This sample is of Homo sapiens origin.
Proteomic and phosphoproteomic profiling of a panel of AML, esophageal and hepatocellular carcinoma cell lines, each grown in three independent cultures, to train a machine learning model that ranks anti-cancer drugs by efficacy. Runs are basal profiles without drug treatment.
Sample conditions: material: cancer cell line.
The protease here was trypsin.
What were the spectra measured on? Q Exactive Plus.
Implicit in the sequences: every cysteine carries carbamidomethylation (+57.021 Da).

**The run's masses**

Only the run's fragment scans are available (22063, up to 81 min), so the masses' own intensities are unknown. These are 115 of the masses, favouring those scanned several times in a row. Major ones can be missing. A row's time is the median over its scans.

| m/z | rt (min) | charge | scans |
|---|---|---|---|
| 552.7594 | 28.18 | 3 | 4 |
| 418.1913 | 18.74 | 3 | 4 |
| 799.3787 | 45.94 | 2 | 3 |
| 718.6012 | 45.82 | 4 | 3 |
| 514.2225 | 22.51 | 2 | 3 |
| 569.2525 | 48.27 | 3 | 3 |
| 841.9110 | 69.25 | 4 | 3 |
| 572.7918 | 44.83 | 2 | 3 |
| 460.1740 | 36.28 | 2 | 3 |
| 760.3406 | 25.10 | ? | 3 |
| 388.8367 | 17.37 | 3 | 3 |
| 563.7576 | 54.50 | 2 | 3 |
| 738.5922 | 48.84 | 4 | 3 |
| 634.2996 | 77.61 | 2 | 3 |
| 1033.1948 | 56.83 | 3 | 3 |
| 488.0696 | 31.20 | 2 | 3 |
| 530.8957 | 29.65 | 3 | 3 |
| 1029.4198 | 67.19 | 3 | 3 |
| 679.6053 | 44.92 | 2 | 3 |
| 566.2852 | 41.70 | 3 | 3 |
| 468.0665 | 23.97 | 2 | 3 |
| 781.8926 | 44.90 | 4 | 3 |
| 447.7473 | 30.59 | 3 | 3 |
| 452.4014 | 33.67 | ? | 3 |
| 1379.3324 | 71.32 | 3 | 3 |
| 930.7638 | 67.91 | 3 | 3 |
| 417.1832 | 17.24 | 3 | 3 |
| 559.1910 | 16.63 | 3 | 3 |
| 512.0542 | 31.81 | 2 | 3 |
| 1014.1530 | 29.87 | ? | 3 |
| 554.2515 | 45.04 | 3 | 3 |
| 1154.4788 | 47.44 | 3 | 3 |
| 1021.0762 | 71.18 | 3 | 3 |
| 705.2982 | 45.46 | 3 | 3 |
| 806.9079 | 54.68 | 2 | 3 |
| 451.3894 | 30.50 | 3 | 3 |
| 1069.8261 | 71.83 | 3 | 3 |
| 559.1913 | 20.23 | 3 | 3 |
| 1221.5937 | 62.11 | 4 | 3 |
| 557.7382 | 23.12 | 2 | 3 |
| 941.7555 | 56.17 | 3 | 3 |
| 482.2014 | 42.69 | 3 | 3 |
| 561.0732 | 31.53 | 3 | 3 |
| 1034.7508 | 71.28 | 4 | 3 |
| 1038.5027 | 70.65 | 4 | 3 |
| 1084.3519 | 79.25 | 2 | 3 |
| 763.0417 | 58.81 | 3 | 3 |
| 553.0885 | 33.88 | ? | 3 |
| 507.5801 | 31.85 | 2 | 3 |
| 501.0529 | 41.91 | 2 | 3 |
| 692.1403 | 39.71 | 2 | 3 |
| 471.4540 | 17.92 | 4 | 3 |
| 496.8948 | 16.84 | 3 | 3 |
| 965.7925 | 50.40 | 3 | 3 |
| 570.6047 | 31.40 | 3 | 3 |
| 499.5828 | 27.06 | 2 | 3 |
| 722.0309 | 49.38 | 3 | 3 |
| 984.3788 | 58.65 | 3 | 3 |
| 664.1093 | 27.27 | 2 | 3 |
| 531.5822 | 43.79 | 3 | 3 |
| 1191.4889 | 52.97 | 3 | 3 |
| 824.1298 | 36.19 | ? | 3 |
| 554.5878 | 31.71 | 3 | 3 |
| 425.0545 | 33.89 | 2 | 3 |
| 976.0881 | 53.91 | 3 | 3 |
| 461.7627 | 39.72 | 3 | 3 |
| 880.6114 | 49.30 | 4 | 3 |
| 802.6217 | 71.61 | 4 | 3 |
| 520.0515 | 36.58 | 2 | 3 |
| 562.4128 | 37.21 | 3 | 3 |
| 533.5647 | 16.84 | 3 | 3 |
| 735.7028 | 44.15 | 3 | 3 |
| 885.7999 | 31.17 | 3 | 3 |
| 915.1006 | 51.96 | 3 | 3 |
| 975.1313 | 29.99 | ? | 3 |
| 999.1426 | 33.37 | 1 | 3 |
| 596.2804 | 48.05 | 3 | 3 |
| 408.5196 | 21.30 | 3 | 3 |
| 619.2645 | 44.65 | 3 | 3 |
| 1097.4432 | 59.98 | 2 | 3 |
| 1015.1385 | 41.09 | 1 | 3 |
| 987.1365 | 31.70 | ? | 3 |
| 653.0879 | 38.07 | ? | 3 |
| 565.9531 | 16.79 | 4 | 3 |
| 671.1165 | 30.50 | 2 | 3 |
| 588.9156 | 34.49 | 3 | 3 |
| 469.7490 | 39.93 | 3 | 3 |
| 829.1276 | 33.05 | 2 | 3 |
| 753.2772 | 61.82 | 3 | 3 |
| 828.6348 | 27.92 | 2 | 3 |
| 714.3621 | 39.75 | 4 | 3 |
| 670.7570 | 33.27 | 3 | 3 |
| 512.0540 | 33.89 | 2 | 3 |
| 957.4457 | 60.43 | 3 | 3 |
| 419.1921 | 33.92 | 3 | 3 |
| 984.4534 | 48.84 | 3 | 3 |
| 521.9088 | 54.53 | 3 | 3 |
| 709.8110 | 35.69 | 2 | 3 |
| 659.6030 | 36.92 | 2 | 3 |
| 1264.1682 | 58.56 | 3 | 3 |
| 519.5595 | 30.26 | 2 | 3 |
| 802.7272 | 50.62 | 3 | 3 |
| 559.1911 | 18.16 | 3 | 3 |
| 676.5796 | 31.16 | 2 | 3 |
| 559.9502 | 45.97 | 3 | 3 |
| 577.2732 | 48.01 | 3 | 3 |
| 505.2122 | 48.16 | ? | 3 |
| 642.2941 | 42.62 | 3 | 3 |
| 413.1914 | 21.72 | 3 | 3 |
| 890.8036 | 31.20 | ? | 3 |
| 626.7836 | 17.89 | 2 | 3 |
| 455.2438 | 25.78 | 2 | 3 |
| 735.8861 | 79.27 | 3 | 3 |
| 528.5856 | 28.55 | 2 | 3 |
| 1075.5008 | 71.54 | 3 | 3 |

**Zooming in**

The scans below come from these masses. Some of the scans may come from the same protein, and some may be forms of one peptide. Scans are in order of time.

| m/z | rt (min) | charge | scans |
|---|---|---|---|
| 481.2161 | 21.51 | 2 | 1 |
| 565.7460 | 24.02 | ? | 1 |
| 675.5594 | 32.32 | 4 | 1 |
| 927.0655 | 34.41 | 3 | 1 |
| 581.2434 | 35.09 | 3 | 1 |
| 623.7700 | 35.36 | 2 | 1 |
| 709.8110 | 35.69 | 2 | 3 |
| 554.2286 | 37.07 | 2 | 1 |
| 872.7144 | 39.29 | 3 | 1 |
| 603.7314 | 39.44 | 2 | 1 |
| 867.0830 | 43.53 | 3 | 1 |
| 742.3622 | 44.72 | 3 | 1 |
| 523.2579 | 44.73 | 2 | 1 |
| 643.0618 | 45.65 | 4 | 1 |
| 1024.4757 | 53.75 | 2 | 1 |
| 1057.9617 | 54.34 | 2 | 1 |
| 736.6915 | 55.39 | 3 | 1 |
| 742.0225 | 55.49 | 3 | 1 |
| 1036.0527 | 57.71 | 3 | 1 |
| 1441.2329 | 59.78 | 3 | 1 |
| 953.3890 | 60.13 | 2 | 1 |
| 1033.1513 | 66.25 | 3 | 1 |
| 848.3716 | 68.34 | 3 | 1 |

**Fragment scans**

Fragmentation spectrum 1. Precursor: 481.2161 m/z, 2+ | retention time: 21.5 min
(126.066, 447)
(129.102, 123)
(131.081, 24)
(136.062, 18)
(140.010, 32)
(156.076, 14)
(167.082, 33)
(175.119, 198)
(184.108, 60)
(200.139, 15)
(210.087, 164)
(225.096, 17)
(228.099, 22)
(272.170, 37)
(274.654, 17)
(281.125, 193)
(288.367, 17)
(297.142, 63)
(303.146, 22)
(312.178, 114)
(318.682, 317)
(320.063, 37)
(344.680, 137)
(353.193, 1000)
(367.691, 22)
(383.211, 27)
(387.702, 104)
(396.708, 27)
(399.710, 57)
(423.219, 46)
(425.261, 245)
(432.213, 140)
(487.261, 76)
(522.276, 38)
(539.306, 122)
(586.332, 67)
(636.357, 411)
Explained peaks: 131.081 is a2, 175.119 is y1, 228.099 is b3-H3PO4, 312.178 is y2, 318.682 is y5++, 353.193 is y6-H3PO4++, 396.708 is y7-H3PO4++, 425.261 is y3, 522.276 is y4-NH3, 539.306 is y4, 636.357 is y5
Assignment: ASS(+79.97)PNLHR (95%)
From: Serine/threonine-protein kinase Nek3 (NEK3, P51956)

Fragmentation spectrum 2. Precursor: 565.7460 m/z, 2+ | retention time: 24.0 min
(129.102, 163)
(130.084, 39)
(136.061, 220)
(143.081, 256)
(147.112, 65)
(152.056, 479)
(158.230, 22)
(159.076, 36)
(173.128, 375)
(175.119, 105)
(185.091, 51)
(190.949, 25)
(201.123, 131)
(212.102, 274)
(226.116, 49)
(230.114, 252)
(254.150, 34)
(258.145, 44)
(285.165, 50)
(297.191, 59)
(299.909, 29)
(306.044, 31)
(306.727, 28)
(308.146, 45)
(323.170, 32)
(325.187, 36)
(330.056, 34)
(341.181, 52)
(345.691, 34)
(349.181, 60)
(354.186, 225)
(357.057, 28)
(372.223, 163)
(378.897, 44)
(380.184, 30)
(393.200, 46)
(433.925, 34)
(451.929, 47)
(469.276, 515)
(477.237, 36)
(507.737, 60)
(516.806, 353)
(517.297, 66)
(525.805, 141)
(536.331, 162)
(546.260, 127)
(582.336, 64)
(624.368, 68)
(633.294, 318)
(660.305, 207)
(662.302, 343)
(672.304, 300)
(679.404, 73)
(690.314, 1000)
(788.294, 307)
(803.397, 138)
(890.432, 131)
Explained peaks: 143.081 is b2, 175.119 is y1, 212.102 is b3-H2O, 230.114 is b3, 258.145 is internal SLG, 325.187 is b4-H2O, 349.181 is y3, 477.237 is y4, 546.260 is y5-H3PO4, 633.294 is y6-H3PO4, 690.314 is y7-H3PO4, 788.294 is y7, 803.397 is y8-H3PO4, 890.432 is y9-H3PO4
Assignment: AASLGSS(+79.97)QSSR (85%); else AASLGS(+79.97)SQSSR (10%)
Localization is not certain.
From: Isoform 5 of Calpastatin (CAST, P20810-5)

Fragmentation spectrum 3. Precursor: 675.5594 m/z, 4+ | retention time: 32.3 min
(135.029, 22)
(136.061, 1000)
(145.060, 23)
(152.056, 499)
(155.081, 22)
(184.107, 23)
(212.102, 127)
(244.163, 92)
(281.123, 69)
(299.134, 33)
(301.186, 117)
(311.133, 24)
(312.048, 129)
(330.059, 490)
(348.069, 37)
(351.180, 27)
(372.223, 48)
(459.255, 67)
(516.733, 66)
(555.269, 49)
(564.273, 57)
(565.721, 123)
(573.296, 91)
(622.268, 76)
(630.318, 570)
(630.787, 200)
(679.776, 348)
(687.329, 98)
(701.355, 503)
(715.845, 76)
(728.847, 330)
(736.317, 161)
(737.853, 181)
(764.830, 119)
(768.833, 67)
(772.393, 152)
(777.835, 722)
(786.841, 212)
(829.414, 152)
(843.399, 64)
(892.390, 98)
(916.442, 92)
Explained peaks: 145.060 is internal SG, 155.081 is internal GP, 184.107 is internal PN-CO, 212.102 is internal PN, 244.163 is y2, 281.123 is internal PNS-H2O, 299.134 is internal PNS, 301.186 is y3, 351.180 is y8++, 372.223 is y4, 459.255 is y5, 516.733 is b10-H3PO4++, 555.269 is y13-H2O++, 564.273 is y13++, 565.721 is b10++, 573.296 is y6, 622.268 is b11++, 630.318 is y7, 630.787 is b12-H3PO4++, 679.776 is b12++, 687.329 is b13-H3PO4++, 701.355 is y8, 728.847 is y16++, 736.317 is b13++, 737.853 is b14-H3PO4++, 772.393 is y9, 777.835 is b14-H2O++, 786.841 is b14++, 829.414 is y10, 843.399 is b16-H3PO4++, 892.390 is b16++, 916.442 is y11
Assignment: SRS(+79.97)HTSEGAHLDITPNSGAAGNSAGPK (35%); else SRSHTS(+79.97)EGAHLDITPNSGAAGNSAGPK (25%); else S(+79.97)RSHTSEGAHLDITPNSGAAGNSAGPK (20%); else SRSHT(+79.97)SEGAHLDITPNSGAAGNSAGPK (15%)
Localization is not certain.
From: Protein NDRG1 (NDRG1, Q92597)

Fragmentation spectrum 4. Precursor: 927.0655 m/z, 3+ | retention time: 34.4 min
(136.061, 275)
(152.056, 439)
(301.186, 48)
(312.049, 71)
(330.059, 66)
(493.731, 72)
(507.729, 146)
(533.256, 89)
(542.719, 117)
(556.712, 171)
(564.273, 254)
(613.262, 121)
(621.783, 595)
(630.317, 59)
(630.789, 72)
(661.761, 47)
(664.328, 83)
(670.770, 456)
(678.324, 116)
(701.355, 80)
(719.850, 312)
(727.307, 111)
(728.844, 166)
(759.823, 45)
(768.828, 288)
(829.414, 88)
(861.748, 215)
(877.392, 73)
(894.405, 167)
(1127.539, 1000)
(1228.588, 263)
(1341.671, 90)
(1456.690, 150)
Explained peaks: 301.186 is y3, 556.712 is b10-H3PO4++, 564.273 is y13++, 613.262 is b11-H3PO4++, 630.317 is y7, 670.770 is b12-H3PO4++, 701.355 is y8, 719.850 is y16-H2O++, 727.307 is b13-H3PO4++, 829.414 is y10, 894.405 is prec-H3PO4+++, 1127.539 is y13, 1228.588 is y14, 1341.671 is y15, 1456.690 is y16
Assignment: S(+79.97)RSHTS(+79.97)EGAHLDITPNSGAAGNSAGPK (30%); else S(+79.97)RS(+79.97)HTSEGAHLDITPNSGAAGNSAGPK (25%); else S(+79.97)RSHT(+79.97)SEGAHLDITPNSGAAGNSAGPK (15%); else SRS(+79.97)HTS(+79.97)EGAHLDITPNSGAAGNSAGPK (10%)
Localization is not certain.
From: Protein NDRG1 (NDRG1, Q92597), if the peptide is right

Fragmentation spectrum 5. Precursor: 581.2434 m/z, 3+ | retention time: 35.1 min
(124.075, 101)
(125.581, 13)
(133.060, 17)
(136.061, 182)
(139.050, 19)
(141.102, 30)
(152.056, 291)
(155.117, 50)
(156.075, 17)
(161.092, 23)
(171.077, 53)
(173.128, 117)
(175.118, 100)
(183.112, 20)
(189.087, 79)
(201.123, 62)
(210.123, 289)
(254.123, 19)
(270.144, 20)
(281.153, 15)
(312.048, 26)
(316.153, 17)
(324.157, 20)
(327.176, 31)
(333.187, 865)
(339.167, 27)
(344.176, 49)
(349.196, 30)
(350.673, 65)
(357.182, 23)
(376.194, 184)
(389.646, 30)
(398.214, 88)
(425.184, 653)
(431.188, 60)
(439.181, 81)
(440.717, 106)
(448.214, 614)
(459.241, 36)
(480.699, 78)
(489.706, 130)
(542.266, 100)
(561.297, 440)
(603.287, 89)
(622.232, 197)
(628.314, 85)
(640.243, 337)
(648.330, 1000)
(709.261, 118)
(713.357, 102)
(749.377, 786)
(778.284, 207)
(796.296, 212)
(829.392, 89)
Explained peaks: 161.092 is internal TS-CO, 171.077 is internal TS-H2O, 173.128 is internal VT-CO, 175.118 is y1, 183.112 is internal VT-H2O, 189.087 is internal TS, 201.123 is internal VT, 281.153 is y5++, 316.153 is y6-NH3++, 327.176 is b3-H3PO4, 333.187 is y3, 398.214 is b4-H3PO4, 431.188 is y4-NH3, 448.214 is y4, 459.241 is y9-H2O++, 542.266 is b6-H3PO4, 561.297 is y5, 622.232 is b6-H2O, 640.243 is b6, 648.330 is y6, 709.261 is b7-H3PO4, 749.377 is y7, 796.296 is b8-H3PO4
Assignment: S(+79.97)RTASGS(+79.97)SVTSLDGTR (35%); else SRT(+79.97)ASGS(+79.97)SVTSLDGTR (20%); else S(+79.97)RTASGSS(+79.97)VTSLDGTR (15%); else SRT(+79.97)ASGSS(+79.97)VTSLDGTR (15%)
Localization is not certain.
From: Protein NDRG1 (NDRG1, Q92597)

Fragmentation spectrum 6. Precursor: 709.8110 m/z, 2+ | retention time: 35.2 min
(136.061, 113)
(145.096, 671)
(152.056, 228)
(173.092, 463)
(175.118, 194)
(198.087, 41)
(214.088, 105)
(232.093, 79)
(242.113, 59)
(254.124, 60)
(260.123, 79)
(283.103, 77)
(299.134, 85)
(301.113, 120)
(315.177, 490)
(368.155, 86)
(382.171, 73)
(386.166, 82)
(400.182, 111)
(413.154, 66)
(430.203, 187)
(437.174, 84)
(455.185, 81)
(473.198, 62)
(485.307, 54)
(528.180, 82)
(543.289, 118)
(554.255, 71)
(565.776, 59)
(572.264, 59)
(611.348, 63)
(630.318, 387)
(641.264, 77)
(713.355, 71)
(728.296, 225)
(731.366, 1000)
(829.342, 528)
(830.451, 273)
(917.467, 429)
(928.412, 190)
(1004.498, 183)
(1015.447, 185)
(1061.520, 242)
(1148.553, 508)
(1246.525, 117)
Explained peaks: 145.096 is a2, 173.092 is b2, 175.118 is y1, 232.093 is internal SGS, 242.113 is b3-H2O, 260.123 is b3, 299.134 is b4-H2O, 315.177 is y3-H3PO4, 386.166 is b5-H2O, 413.154 is y3, 430.203 is y4-H3PO4, 473.198 is b6-H2O, 528.180 is y4, 543.289 is y5-H3PO4, 572.264 is b7-H2O, 630.318 is y6-H3PO4, 641.264 is y5, 728.296 is y6, 731.366 is y7-H3PO4, 829.342 is y7, 917.467 is y9-H3PO4, 928.412 is y8, 1004.498 is y10-H3PO4, 1015.447 is y9, 1061.520 is y11-H3PO4, 1148.553 is y12-H3PO4, 1246.525 is y12
Assignment: TASGSSVTSLDGT(+79.97)R (99%)
From: Protein NDRG1 (NDRG1, Q92597)

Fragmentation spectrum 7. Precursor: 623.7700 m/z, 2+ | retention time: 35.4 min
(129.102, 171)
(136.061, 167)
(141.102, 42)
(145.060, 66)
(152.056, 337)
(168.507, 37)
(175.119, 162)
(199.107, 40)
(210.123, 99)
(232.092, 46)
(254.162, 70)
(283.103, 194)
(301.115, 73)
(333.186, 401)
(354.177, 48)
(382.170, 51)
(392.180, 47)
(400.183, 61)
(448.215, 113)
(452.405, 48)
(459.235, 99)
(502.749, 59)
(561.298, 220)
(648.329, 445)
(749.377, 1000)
Explained peaks: 145.060 is b2, 175.119 is y1, 232.092 is b3, 301.115 is b4-H3PO4, 333.186 is y3, 400.183 is b5-H3PO4, 448.215 is y4, 459.235 is y9-H3PO4++, 502.749 is y10-H3PO4++, 561.298 is y5, 648.329 is y6, 749.377 is y7
Assignment: SGSS(+79.97)VTSLDGTR (95%); else SGS(+79.97)SVTSLDGTR (5%)
Localization is not certain.
From: Protein NDRG1 (NDRG1, Q92597)

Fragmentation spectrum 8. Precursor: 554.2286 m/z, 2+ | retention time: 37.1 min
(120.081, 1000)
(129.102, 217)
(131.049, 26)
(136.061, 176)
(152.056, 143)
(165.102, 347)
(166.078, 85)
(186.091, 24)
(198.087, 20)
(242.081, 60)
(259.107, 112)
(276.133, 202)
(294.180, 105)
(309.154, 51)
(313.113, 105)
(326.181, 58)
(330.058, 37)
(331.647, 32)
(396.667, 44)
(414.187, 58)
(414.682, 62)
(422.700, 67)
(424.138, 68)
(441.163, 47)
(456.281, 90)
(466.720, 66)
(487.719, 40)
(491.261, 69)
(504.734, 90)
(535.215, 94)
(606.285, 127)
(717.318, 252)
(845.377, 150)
Explained peaks: 120.081 is imm(F), 259.107 is b2-NH3, 276.133 is b2, 294.180 is y2, 422.700 is b7-H3PO4++, 491.261 is y4-H3PO4, 606.285 is y5-H3PO4
Assignment: FQQDS(+79.97)QKF (95%)
From: Arf-GAP with coiled-coil, ANK repeat and PH domain-containing protein 2 (ACAP2, Q15057)

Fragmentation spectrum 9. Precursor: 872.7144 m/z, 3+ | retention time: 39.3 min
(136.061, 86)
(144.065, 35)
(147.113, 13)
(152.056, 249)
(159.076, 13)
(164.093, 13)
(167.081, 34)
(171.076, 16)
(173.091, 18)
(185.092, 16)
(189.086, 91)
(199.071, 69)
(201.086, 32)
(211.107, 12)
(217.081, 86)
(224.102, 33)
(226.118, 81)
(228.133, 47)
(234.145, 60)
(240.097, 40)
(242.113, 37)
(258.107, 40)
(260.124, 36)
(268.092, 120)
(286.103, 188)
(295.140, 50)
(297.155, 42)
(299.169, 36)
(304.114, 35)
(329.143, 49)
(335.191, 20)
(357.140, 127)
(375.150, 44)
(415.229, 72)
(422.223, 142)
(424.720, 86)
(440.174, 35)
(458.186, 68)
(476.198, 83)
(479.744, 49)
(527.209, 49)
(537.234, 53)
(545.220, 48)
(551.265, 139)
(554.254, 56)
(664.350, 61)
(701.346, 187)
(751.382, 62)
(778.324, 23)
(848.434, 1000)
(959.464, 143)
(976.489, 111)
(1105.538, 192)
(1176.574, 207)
Explained peaks: 147.113 is y1, 159.076 is internal SA, 167.081 is internal PS-H2O, 173.091 is internal AT, 185.092 is internal PS, 189.086 is a2, 199.071 is b2-H2O, 201.086 is internal AE, 217.081 is b2, 226.118 is internal PQ, 234.145 is y2, 240.097 is internal EQ-H2O, 242.113 is internal TSA-H2O, 258.107 is internal EQ, 260.124 is internal TSA, 286.103 is b3-H2O, 297.155 is internal PQA, 304.114 is b3, 329.143 is internal QAE, 335.191 is y3, 357.140 is b4-H2O, 375.150 is b4, 422.223 is y4, 424.720 is y8++, 458.186 is b5-H2O, 476.198 is b5, 479.744 is y9-H2O++, 545.220 is b6-H2O, 551.265 is y5, 554.254 is internal PQAEQ, 664.350 is y6, 701.346 is y13++, 751.382 is y7, 778.324 is b8, 848.434 is y8, 959.464 is y9-NH3, 976.489 is y9, 1105.538 is y10, 1176.574 is y11
Assignment: DTSATSQSVNGS(+79.97)PQAEQPSLESTSK (90%); else DTSATSQS(+79.97)VNGSPQAEQPSLESTSK (5%)
Localization is not certain.
From: Zinc finger C3HC-type protein 1 (ZC3HC1, Q86WB0)

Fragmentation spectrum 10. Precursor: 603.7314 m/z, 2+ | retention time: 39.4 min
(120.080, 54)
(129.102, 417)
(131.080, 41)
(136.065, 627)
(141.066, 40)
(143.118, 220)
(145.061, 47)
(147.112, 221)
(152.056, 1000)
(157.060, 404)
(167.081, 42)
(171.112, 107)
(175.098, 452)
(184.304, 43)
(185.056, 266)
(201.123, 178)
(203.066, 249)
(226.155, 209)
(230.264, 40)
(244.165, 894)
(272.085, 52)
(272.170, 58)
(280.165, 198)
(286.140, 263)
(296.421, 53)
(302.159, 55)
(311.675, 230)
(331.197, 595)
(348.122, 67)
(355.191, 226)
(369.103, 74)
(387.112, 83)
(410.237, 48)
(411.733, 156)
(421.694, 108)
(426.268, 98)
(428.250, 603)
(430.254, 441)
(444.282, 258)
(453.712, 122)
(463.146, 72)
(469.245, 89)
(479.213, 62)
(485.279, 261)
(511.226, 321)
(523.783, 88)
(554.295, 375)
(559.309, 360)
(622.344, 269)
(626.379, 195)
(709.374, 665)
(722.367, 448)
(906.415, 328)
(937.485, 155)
Explained peaks: 129.102 is y1-H2O, 147.112 is y1, 185.056 is b2-H2O, 203.066 is b2, 226.155 is y2-H2O, 244.165 is y2, 272.085 is b3-H3PO4, 331.197 is y3, 387.112 is b4-H3PO4, 426.268 is y4-H2O, 444.282 is y4, 453.712 is y8-H3PO4++, 479.213 is internal YDLS, 511.226 is y9-H3PO4++, 559.309 is y5, 722.367 is y6, 906.415 is y8-H3PO4
Assignment: SDS(+79.97)DYDLSPK (99%)
From: Isoform 5 of 3',5'-cyclic-AMP phosphodiesterase 4D (PDE4D, Q08499-6) (or a close relative)

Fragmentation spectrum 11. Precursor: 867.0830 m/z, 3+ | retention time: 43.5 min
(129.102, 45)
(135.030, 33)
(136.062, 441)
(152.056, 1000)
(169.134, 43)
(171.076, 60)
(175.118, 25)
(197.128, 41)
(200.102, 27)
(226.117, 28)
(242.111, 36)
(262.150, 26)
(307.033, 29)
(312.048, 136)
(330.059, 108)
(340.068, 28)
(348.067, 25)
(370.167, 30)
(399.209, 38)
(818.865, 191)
Explained peaks: nothing assigned
Assignment: not identified

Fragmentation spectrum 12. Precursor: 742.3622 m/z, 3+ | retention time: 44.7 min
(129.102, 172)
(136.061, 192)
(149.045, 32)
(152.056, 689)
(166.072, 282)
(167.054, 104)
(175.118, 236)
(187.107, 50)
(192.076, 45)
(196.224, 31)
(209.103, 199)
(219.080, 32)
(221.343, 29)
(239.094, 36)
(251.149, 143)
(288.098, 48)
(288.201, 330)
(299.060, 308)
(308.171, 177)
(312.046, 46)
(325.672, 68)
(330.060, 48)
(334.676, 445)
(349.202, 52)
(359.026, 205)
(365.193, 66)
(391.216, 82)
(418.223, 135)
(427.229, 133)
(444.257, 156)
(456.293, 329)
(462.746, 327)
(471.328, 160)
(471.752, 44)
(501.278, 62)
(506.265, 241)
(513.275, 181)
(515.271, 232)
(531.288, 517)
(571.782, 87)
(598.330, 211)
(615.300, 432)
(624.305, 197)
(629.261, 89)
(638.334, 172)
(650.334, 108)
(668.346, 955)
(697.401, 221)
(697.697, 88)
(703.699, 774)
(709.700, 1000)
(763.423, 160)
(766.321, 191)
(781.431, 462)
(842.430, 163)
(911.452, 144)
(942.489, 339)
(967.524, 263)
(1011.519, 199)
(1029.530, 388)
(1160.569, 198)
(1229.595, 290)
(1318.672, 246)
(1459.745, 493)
Explained peaks: 175.118 is y1, 187.107 is internal SV, 219.080 is internal SM, 251.149 is internal LH, 288.201 is y2, 334.676 is y6-H3PO4++, 349.202 is b7++, 391.216 is y7-H3PO4++, 427.229 is b9-H2O++, 444.257 is y4-H3PO4, 462.746 is b10-H2O++, 471.752 is b10++, 506.265 is b11-H2O++, 515.271 is b11++, 531.288 is y5-H3PO4, 571.782 is b12-H2O++, 598.330 is b6, 615.300 is b13-H2O++, 624.305 is b13++, 629.261 is y5, 668.346 is y6-H3PO4, 697.401 is b7, 709.700 is prec-H3PO4+++, 766.321 is y6, 781.431 is y7-H3PO4, 842.430 is b17++, 942.489 is b10, 967.524 is y9-H3PO4, 1011.519 is b11-H2O, 1029.530 is b11, 1160.569 is b12, 1229.595 is b13-H2O, 1459.745 is b15
Assignment: RPGTSVVSSASMSVLHSSS(+79.97)LR (70%); else RPGTSVVSSASMSVLHSS(+79.97)SLR (30%)
Localization is not certain.
From: Ankyrin repeat and IBR domain-containing protein 1 (ANKIB1, Q9P2G1)

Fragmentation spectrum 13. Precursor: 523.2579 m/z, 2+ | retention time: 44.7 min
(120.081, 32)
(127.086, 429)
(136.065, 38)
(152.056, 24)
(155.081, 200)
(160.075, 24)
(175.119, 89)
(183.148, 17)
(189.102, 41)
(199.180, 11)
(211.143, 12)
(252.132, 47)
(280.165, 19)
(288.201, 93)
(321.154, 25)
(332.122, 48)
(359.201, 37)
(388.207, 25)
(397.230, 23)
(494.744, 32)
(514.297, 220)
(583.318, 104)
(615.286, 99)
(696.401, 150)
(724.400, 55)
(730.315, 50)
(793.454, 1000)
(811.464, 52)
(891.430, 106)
Explained peaks: 127.086 is a2, 155.081 is b2, 175.119 is y1, 183.148 is internal PL-CO, 211.143 is internal PL, 252.132 is b3, 288.201 is y2, 397.230 is y7-H3PO4++, 494.744 is y8++, 514.297 is y4, 583.318 is y5-H3PO4, 696.401 is y6-H3PO4, 793.454 is y7-H3PO4, 891.430 is y7
Assignment: GPPLS(+79.97)PEIR (99%)
From: Chromosome alignment-maintaining phosphoprotein 1 (CHAMP1, Q96JM3)

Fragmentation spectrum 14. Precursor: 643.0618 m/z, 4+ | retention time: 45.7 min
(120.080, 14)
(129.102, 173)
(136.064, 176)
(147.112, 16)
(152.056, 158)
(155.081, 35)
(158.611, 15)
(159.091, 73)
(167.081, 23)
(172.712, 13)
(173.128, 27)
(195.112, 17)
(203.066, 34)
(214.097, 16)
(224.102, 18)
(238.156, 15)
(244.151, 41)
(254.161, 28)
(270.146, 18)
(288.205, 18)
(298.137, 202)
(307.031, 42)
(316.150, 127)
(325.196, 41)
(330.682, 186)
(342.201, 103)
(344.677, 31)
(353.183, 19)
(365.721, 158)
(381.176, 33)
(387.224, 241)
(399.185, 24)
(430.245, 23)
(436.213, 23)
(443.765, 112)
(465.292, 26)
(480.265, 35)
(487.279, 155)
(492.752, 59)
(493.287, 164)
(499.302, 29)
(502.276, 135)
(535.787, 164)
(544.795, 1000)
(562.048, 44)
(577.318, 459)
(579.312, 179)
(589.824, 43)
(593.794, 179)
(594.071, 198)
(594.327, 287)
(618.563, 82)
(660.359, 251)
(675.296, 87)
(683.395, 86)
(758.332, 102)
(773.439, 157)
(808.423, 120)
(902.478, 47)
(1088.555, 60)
Explained peaks: 129.102 is y1-H2O, 147.112 is y1, 159.091 is imm(W), 254.161 is b2, 325.196 is b3, 342.201 is y5++, 430.245 is y3, 465.292 is a5, 493.287 is b5, 502.276 is y9-H3PO4++, 579.312 is y11-H3PO4++, 618.563 is prec-H3PO4++++, 683.395 is y5, 808.423 is y15-H3PO4++, 902.478 is b10-H3PO4, 1088.555 is b11-H3PO4
Assignment: RPAPAVS(+79.97)PGSWKPGPPGS(+79.97)PRPWK (95%)
From: Chromosome alignment-maintaining phosphoprotein 1 (CHAMP1, Q96JM3)

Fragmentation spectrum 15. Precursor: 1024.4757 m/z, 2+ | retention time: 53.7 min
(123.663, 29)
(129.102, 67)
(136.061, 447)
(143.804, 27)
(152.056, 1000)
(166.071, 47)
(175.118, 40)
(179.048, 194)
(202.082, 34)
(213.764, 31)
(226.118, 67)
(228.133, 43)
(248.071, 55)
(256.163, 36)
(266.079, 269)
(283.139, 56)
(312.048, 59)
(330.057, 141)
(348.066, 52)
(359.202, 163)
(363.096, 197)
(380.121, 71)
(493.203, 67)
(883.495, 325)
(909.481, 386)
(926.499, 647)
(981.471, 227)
Explained peaks: nothing assigned
Assignment: unknown

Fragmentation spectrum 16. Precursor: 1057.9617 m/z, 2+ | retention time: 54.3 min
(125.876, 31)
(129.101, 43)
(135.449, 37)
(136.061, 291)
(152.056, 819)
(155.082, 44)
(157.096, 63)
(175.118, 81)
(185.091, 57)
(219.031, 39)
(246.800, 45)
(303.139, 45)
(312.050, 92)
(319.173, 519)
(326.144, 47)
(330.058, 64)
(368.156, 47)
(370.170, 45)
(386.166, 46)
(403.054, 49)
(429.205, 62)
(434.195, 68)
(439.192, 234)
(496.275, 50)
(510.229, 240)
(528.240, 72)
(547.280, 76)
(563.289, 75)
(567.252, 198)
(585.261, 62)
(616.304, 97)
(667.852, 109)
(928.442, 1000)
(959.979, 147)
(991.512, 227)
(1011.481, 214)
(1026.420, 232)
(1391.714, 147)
Explained peaks: 155.082 is internal GP, 157.096 is a2, 175.118 is y1, 185.091 is b2, 319.173 is y3, 368.156 is b5-H2O, 370.170 is internal PSGGA, 386.166 is b5, 434.195 is y4, 439.192 is b6-H2O, 510.229 is b7-H2O, 528.240 is b7, 547.280 is y5, 567.252 is b8-H2O, 585.261 is b8, 616.304 is y6-H3PO4, 928.442 is y9-H3PO4, 991.512 is b12-H3PO4, 1026.420 is y9
Assignment: SPSGGAAGPLLT(+79.97)PSQS(+79.97)LDGSR (85%); else SPSGGAAGPLLT(+79.97)PS(+79.97)QSLDGSR (15%)
Localization is not certain.
From: BTB/POZ domain-containing protein KCTD12 (KCTD12, Q96CX2)

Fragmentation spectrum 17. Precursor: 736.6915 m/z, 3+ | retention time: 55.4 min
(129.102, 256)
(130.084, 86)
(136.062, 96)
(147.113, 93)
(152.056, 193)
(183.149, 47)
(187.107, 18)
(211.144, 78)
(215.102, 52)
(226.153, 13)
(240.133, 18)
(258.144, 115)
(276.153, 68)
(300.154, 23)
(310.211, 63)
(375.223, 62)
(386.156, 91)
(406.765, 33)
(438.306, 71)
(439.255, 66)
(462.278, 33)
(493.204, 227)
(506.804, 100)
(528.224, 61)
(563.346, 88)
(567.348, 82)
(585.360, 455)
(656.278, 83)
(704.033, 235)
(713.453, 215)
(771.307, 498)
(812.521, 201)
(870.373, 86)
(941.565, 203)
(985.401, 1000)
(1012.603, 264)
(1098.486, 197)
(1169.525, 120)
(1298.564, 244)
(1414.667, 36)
Explained peaks: 129.102 is y1-H2O, 130.084 is y1-NH3, 147.113 is y1, 183.149 is internal PL-CO, 187.107 is internal DV-CO, 211.144 is internal PL, 215.102 is internal DV, 226.153 is internal KP, 258.144 is y2-H2O, 276.153 is y2, 300.154 is internal DLA, 310.211 is internal PLV, 375.223 is y3, 386.156 is b6-H3PO4++, 406.765 is y7++, 438.306 is internal VKPL, 439.255 is internal PLVE, 462.278 is y8-H2O++, 493.204 is b8-H3PO4++, 506.804 is y9++, 528.224 is b4-H3PO4, 563.346 is y10++, 567.348 is y5-H2O, 585.360 is y5, 656.278 is b5-H3PO4, 704.033 is prec-H3PO4+++, 713.453 is y6, 771.307 is b6-H3PO4, 812.521 is y7, 870.373 is b7-H3PO4, 941.565 is y8, 985.401 is b8-H3PO4, 1012.603 is y9, 1098.486 is b9-H3PO4, 1169.525 is b10-H3PO4, 1298.564 is b11-H3PO4
Assignment: (+42.01)-S(+79.97)REMQDVDLAEVKPLVEK (99%)
From: Protein NDRG1 (NDRG1, Q92597)

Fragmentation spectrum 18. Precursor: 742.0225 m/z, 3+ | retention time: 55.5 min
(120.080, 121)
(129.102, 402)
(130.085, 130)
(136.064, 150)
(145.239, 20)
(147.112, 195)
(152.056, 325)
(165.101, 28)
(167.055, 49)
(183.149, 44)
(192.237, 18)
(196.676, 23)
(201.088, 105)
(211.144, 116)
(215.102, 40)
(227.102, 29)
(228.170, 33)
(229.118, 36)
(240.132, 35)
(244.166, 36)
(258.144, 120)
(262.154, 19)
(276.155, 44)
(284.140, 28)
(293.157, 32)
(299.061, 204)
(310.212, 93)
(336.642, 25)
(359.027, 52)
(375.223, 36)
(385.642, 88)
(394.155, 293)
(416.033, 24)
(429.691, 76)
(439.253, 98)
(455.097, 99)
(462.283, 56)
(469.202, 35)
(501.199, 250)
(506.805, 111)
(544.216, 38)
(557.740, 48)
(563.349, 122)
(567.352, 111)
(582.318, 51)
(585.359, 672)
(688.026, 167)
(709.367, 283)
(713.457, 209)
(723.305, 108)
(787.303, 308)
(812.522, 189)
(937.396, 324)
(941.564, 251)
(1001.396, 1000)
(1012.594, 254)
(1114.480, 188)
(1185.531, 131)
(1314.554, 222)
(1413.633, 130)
Against scan 17, this peptide measures about 15.99 Da heavier. The peaks in common include scan 17's y3, y5, y6, y7, y8, y9, y9++ and y10++.
Explained peaks: 129.102 is y1-H2O, 130.085 is y1-NH3, 147.112 is y1, 183.149 is internal PL-CO, 201.088 is internal AE, 211.144 is internal PL, 215.102 is internal DV, 228.170 is internal VK, 229.118 is internal DL, 258.144 is y2-H2O, 276.155 is y2, 310.212 is internal PLV, 336.642 is b5-H3PO4++, 375.223 is y3, 394.155 is b6-H3PO4++, 439.253 is internal PLVE, 462.283 is y8-H2O++, 501.199 is b8-H3PO4++, 506.805 is y9++, 544.216 is b4-H3PO4, 557.740 is b9-H3PO4++, 563.349 is y10++, 567.352 is y5-H2O, 585.359 is y5, 709.367 is prec-H3PO4+++, 713.457 is y6, 787.303 is b6-H3PO4, 812.522 is y7, 941.564 is y8, 1001.396 is b8-H3PO4, 1012.594 is y9, 1114.480 is b9-H3PO4, 1314.554 is b11-H3PO4, 1413.633 is b12-H3PO4
Assignment: (+42.01)-S(+79.97)REM(+15.99)QDVDLAEVKPLVEK (99%)
From: Protein NDRG1 (NDRG1, Q92597)

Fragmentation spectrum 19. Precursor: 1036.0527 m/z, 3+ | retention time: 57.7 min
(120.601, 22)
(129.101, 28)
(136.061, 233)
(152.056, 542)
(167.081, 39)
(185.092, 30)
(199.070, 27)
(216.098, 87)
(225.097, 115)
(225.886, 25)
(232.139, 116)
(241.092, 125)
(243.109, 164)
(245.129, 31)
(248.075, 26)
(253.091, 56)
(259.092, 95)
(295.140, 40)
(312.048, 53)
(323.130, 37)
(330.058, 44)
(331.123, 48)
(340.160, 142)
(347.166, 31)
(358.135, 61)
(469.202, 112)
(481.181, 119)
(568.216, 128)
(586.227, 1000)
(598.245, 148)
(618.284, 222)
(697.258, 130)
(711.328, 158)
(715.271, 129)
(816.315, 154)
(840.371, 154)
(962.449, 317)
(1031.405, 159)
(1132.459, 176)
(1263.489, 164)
Explained peaks: 216.098 is internal SQ, 225.097 is y2-H2O, 241.092 is b3-H3PO4, 243.109 is y2, 253.091 is internal DH, 259.092 is internal EE, 331.123 is internal DSQ, 340.160 is b4-H3PO4, 358.135 is y3, 469.202 is b5-H3PO4, 481.181 is internal PMDH, 568.216 is y5-H2O, 586.227 is y5, 598.245 is b6-H3PO4, 697.258 is y6-H2O, 711.328 is b7-H3PO4, 715.271 is y6, 816.315 is y7, 840.371 is b8-H3PO4, 1031.405 is y9, 1132.459 is y10, 1263.489 is y11
Assignment: GNS(+79.97)VEELEEMDSQDAEMTNTTEPMDHS (98%)
From: Deubiquitinating protein VCPIP1 (VCPIP1, Q96JH7)

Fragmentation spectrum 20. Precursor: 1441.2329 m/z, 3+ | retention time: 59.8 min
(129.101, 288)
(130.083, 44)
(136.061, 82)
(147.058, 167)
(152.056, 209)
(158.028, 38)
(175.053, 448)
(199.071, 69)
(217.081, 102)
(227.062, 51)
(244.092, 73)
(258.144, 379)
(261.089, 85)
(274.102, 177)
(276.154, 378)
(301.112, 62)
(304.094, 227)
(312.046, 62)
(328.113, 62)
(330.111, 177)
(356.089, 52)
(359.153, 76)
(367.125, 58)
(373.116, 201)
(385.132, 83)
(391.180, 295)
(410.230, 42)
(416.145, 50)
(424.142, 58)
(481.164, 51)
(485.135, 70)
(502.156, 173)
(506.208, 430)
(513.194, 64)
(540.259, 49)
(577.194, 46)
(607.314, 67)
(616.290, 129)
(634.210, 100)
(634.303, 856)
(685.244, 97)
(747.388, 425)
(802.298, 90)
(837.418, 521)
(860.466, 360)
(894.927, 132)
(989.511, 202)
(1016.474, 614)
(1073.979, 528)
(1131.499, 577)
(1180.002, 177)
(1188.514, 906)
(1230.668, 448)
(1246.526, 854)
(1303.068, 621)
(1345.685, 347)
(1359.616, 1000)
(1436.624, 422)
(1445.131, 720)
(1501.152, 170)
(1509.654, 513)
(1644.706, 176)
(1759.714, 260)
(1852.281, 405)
Explained peaks: 129.101 is y1-H2O, 244.092 is internal EGG, 258.144 is y2-H2O, 261.089 is b2, 274.102 is internal SEG, 276.154 is y2, 301.112 is internal DQG, 330.111 is b3-H2O, 359.153 is internal KDD, 391.180 is y3, 506.208 is y4, 607.314 is y10-NH3++, 616.290 is y5-H2O, 634.303 is y5, 747.388 is y6, 860.466 is y7, 989.511 is y8, 1230.668 is y10
Assignment: MESEGGADDS(+79.97)VEEGDLLCDDDNEDQGDNQLELIKDDEK (30%); else MES(+79.97)EGGADDSVEEGDLLCDDDNEDQGDNQLELIKDDEK (30%)
Localization is not certain.
From: Heterogeneous nuclear ribonucleoprotein C-like 3 (HNRNPCL3, B7ZW38), if the peptide is right

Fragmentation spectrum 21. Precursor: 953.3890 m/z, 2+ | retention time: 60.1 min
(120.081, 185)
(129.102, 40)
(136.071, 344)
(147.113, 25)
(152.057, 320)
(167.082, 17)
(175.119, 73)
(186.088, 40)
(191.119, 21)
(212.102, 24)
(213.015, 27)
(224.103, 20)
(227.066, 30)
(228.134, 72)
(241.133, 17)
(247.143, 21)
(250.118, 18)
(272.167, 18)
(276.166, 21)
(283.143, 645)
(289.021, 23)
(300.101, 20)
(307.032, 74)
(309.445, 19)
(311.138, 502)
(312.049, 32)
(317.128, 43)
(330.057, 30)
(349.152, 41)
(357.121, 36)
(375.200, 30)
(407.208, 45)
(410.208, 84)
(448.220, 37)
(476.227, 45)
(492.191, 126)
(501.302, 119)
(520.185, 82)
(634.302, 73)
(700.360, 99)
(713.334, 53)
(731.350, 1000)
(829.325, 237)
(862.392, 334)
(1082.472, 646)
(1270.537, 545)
Explained peaks: 120.081 is imm(F), 175.119 is y1, 186.088 is internal QG, 228.134 is internal VQ, 247.143 is internal FV, 276.166 is y2, 283.143 is a2, 311.138 is b2, 317.128 is internal QGM, 375.200 is internal FVQ, 407.208 is y3, 410.208 is b3, 476.227 is y4-H3PO4, 634.302 is y6-H3PO4, 731.350 is y7-H3PO4, 829.325 is y7, 862.392 is y8-H3PO4, 1082.472 is y10-H3PO4, 1270.537 is y12-H3PO4
Assignment: YFVQGMGYMPSAS(+79.97)MTR (85%); else YFVQGMGYMPS(+79.97)ASMTR (10%)
Localization is not certain.
From: Protein NDRG1 (NDRG1, Q92597)

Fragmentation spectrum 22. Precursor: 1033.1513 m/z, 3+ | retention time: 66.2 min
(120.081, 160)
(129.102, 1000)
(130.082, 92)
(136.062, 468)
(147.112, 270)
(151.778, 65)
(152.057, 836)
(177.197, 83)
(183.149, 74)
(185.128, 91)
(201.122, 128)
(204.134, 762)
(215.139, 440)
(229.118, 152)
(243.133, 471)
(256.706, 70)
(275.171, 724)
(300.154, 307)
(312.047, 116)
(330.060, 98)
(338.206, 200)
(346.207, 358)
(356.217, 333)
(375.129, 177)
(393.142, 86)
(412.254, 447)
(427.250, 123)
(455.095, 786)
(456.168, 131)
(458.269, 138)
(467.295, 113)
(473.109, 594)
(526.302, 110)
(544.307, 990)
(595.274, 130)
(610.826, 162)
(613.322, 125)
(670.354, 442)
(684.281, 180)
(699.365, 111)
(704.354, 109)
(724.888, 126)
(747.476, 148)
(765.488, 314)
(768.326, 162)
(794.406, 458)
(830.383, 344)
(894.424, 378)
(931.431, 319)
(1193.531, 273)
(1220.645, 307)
Explained peaks: 120.081 is imm(F), 129.102 is y1-H2O, 147.112 is y1, 185.128 is internal LA, 201.122 is internal LS, 204.134 is y2, 215.139 is a2, 229.118 is internal ID, 243.133 is b2, 275.171 is y3, 300.154 is internal DAI, 338.206 is b3-H2O, 346.207 is y4, 356.217 is b3, 427.250 is b4, 456.168 is y9-NH3++, 526.302 is y6-H2O, 544.307 is y6, 595.274 is internal PIGPDD, 610.826 is b12++, 613.322 is y7-H3PO4, 670.354 is y8-H3PO4, 724.888 is b14++, 747.476 is b7-H2O, 765.488 is b7, 768.326 is y8, 830.383 is y9-H3PO4, 931.431 is y10-H3PO4, 1193.531 is y12-H3PO4, 1220.645 is b12
Assignment: ELLAKPIGPDDAIDALSSDFTCGS(+79.97)PTAAGK (99%)
From: Isoform 5 of Calpastatin (CAST, P20810-5) (or a close relative)

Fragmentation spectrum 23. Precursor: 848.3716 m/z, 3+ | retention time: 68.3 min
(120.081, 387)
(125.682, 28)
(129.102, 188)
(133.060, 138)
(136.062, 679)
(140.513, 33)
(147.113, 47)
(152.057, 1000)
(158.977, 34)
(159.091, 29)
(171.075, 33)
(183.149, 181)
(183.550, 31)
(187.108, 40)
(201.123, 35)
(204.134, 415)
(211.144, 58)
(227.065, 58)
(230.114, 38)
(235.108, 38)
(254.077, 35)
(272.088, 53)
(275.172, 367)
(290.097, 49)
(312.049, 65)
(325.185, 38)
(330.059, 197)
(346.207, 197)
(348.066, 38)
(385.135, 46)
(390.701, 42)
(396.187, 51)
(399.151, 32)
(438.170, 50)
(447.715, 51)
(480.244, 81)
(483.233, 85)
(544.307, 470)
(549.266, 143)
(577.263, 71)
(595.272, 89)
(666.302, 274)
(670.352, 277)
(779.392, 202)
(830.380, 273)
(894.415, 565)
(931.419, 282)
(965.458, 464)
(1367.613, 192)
Compared with scan 22, this peptide measures about 554.34 Da lighter. Recurring here: scan 22's y1, y2, y3, y4 and y6. Shifted by that mass: that scan's b7 to 211.144 (b2 here), b12 to 666.302 (b7 here).
Explained peaks: 120.081 is imm(F), 129.102 is y1-H2O, 147.113 is y1, 183.149 is a2, 187.108 is y2-NH3, 201.123 is internal LS, 204.134 is y2, 211.144 is b2, 272.088 is internal SSD-H2O, 275.172 is y3, 290.097 is internal SSD, 346.207 is y4, 385.135 is internal GPDD, 399.151 is internal PDDA, 480.244 is b5, 544.307 is y6, 577.263 is b6-H2O, 595.272 is b6, 666.302 is b7, 670.352 is y8-H3PO4, 779.392 is b8, 830.380 is y9-H3PO4, 894.415 is b9, 931.419 is y10-H3PO4, 965.458 is b10, 1367.613 is b14
Assignment: PIGPDDAIDALSSDFTCGS(+79.97)PTAAGK (99%)
From: Isoform 5 of Calpastatin (CAST, P20810-5) (or a close relative)

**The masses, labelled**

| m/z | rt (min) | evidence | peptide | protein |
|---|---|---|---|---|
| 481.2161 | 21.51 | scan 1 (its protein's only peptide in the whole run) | ASS(+79.97)PNLHR | NEK3 (rests on one peptide) |
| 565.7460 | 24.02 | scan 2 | AASLGSS(+79.97)QSSR (site uncertain) | CAST |
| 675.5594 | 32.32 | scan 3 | SRS(+79.97)HTSEGAHLDITPNSGAAGNSAGPK (site uncertain) | NDRG1 |
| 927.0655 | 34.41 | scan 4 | S(+79.97)RSHTS(+79.97)EGAHLDITPNSGAAGNSAGPK (only a guess) | NDRG1, if the peptide is right |
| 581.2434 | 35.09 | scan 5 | S(+79.97)RTASGS(+79.97)SVTSLDGTR (site uncertain) | NDRG1 |
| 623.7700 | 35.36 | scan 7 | SGSS(+79.97)VTSLDGTR (site uncertain) | NDRG1 |
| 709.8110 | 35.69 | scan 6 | TASGSSVTSLDGT(+79.97)R | NDRG1 |
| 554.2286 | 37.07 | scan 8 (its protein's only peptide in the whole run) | FQQDS(+79.97)QKF | ACAP2 (rests on one peptide) |
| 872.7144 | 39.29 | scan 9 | DTSATSQSVNGS(+79.97)PQAEQPSLESTSK (site uncertain) | ZC3HC1 |
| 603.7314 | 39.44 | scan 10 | SDS(+79.97)DYDLSPK | PDE4D (or a close relative) |
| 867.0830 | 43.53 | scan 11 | unassigned | - |
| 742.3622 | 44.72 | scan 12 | RPGTSVVSSASMSVLHSSS(+79.97)LR (site uncertain) | ANKIB1 |
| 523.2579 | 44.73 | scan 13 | GPPLS(+79.97)PEIR | CHAMP1 |
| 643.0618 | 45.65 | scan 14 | RPAPAVS(+79.97)PGSWKPGPPGS(+79.97)PRPWK | CHAMP1 |
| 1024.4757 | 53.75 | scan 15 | unassigned | - |
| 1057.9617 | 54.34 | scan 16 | SPSGGAAGPLLT(+79.97)PSQS(+79.97)LDGSR (site uncertain) | KCTD12 |
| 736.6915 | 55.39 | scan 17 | (+42.01)-S(+79.97)REMQDVDLAEVKPLVEK | NDRG1 |
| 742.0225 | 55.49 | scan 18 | (+42.01)-S(+79.97)REM(+15.99)QDVDLAEVKPLVEK | NDRG1 |
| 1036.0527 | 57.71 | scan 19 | GNS(+79.97)VEELEEMDSQDAEMTNTTEPMDHS | VCPIP1 |
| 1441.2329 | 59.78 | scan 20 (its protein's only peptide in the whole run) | MESEGGADDS(+79.97)VEEGDLLCDDDNEDQGDNQLELIKDDEK (only a guess) | HNRNPCL3, if the peptide is right (rests on one peptide) |
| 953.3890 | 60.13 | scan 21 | YFVQGMGYMPSAS(+79.97)MTR (site uncertain) | NDRG1 |
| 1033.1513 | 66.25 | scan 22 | ELLAKPIGPDDAIDALSSDFTCGS(+79.97)PTAAGK | CAST (or a close relative) |
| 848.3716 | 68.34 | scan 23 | PIGPDDAIDALSSDFTCGS(+79.97)PTAAGK | CAST (or a close relative) |

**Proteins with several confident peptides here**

- Scans 2, 22 and 23: 3 peptides of Isoform 5 of Calpastatin (CAST, P20810-5). These scans cover residues 49-59 and 268-297 of its 756 residues. 2 of the peptides could also come from a close relative.
- Scans 3, 5, 6, 7, 17, 18 and 21: 6 peptides of Protein NDRG1 (NDRG1, Q92597). These scans cover residues 2-19, 307-322, 326-341 and 362-388 of its 394 residues. Scan 4 may belong here too.
- Scans 13 and 14: 2 peptides of Chromosome alignment-maintaining phosphoprotein 1 (CHAMP1, Q96JM3). These scans cover residues 302-324 and 423-431 of its 812 residues.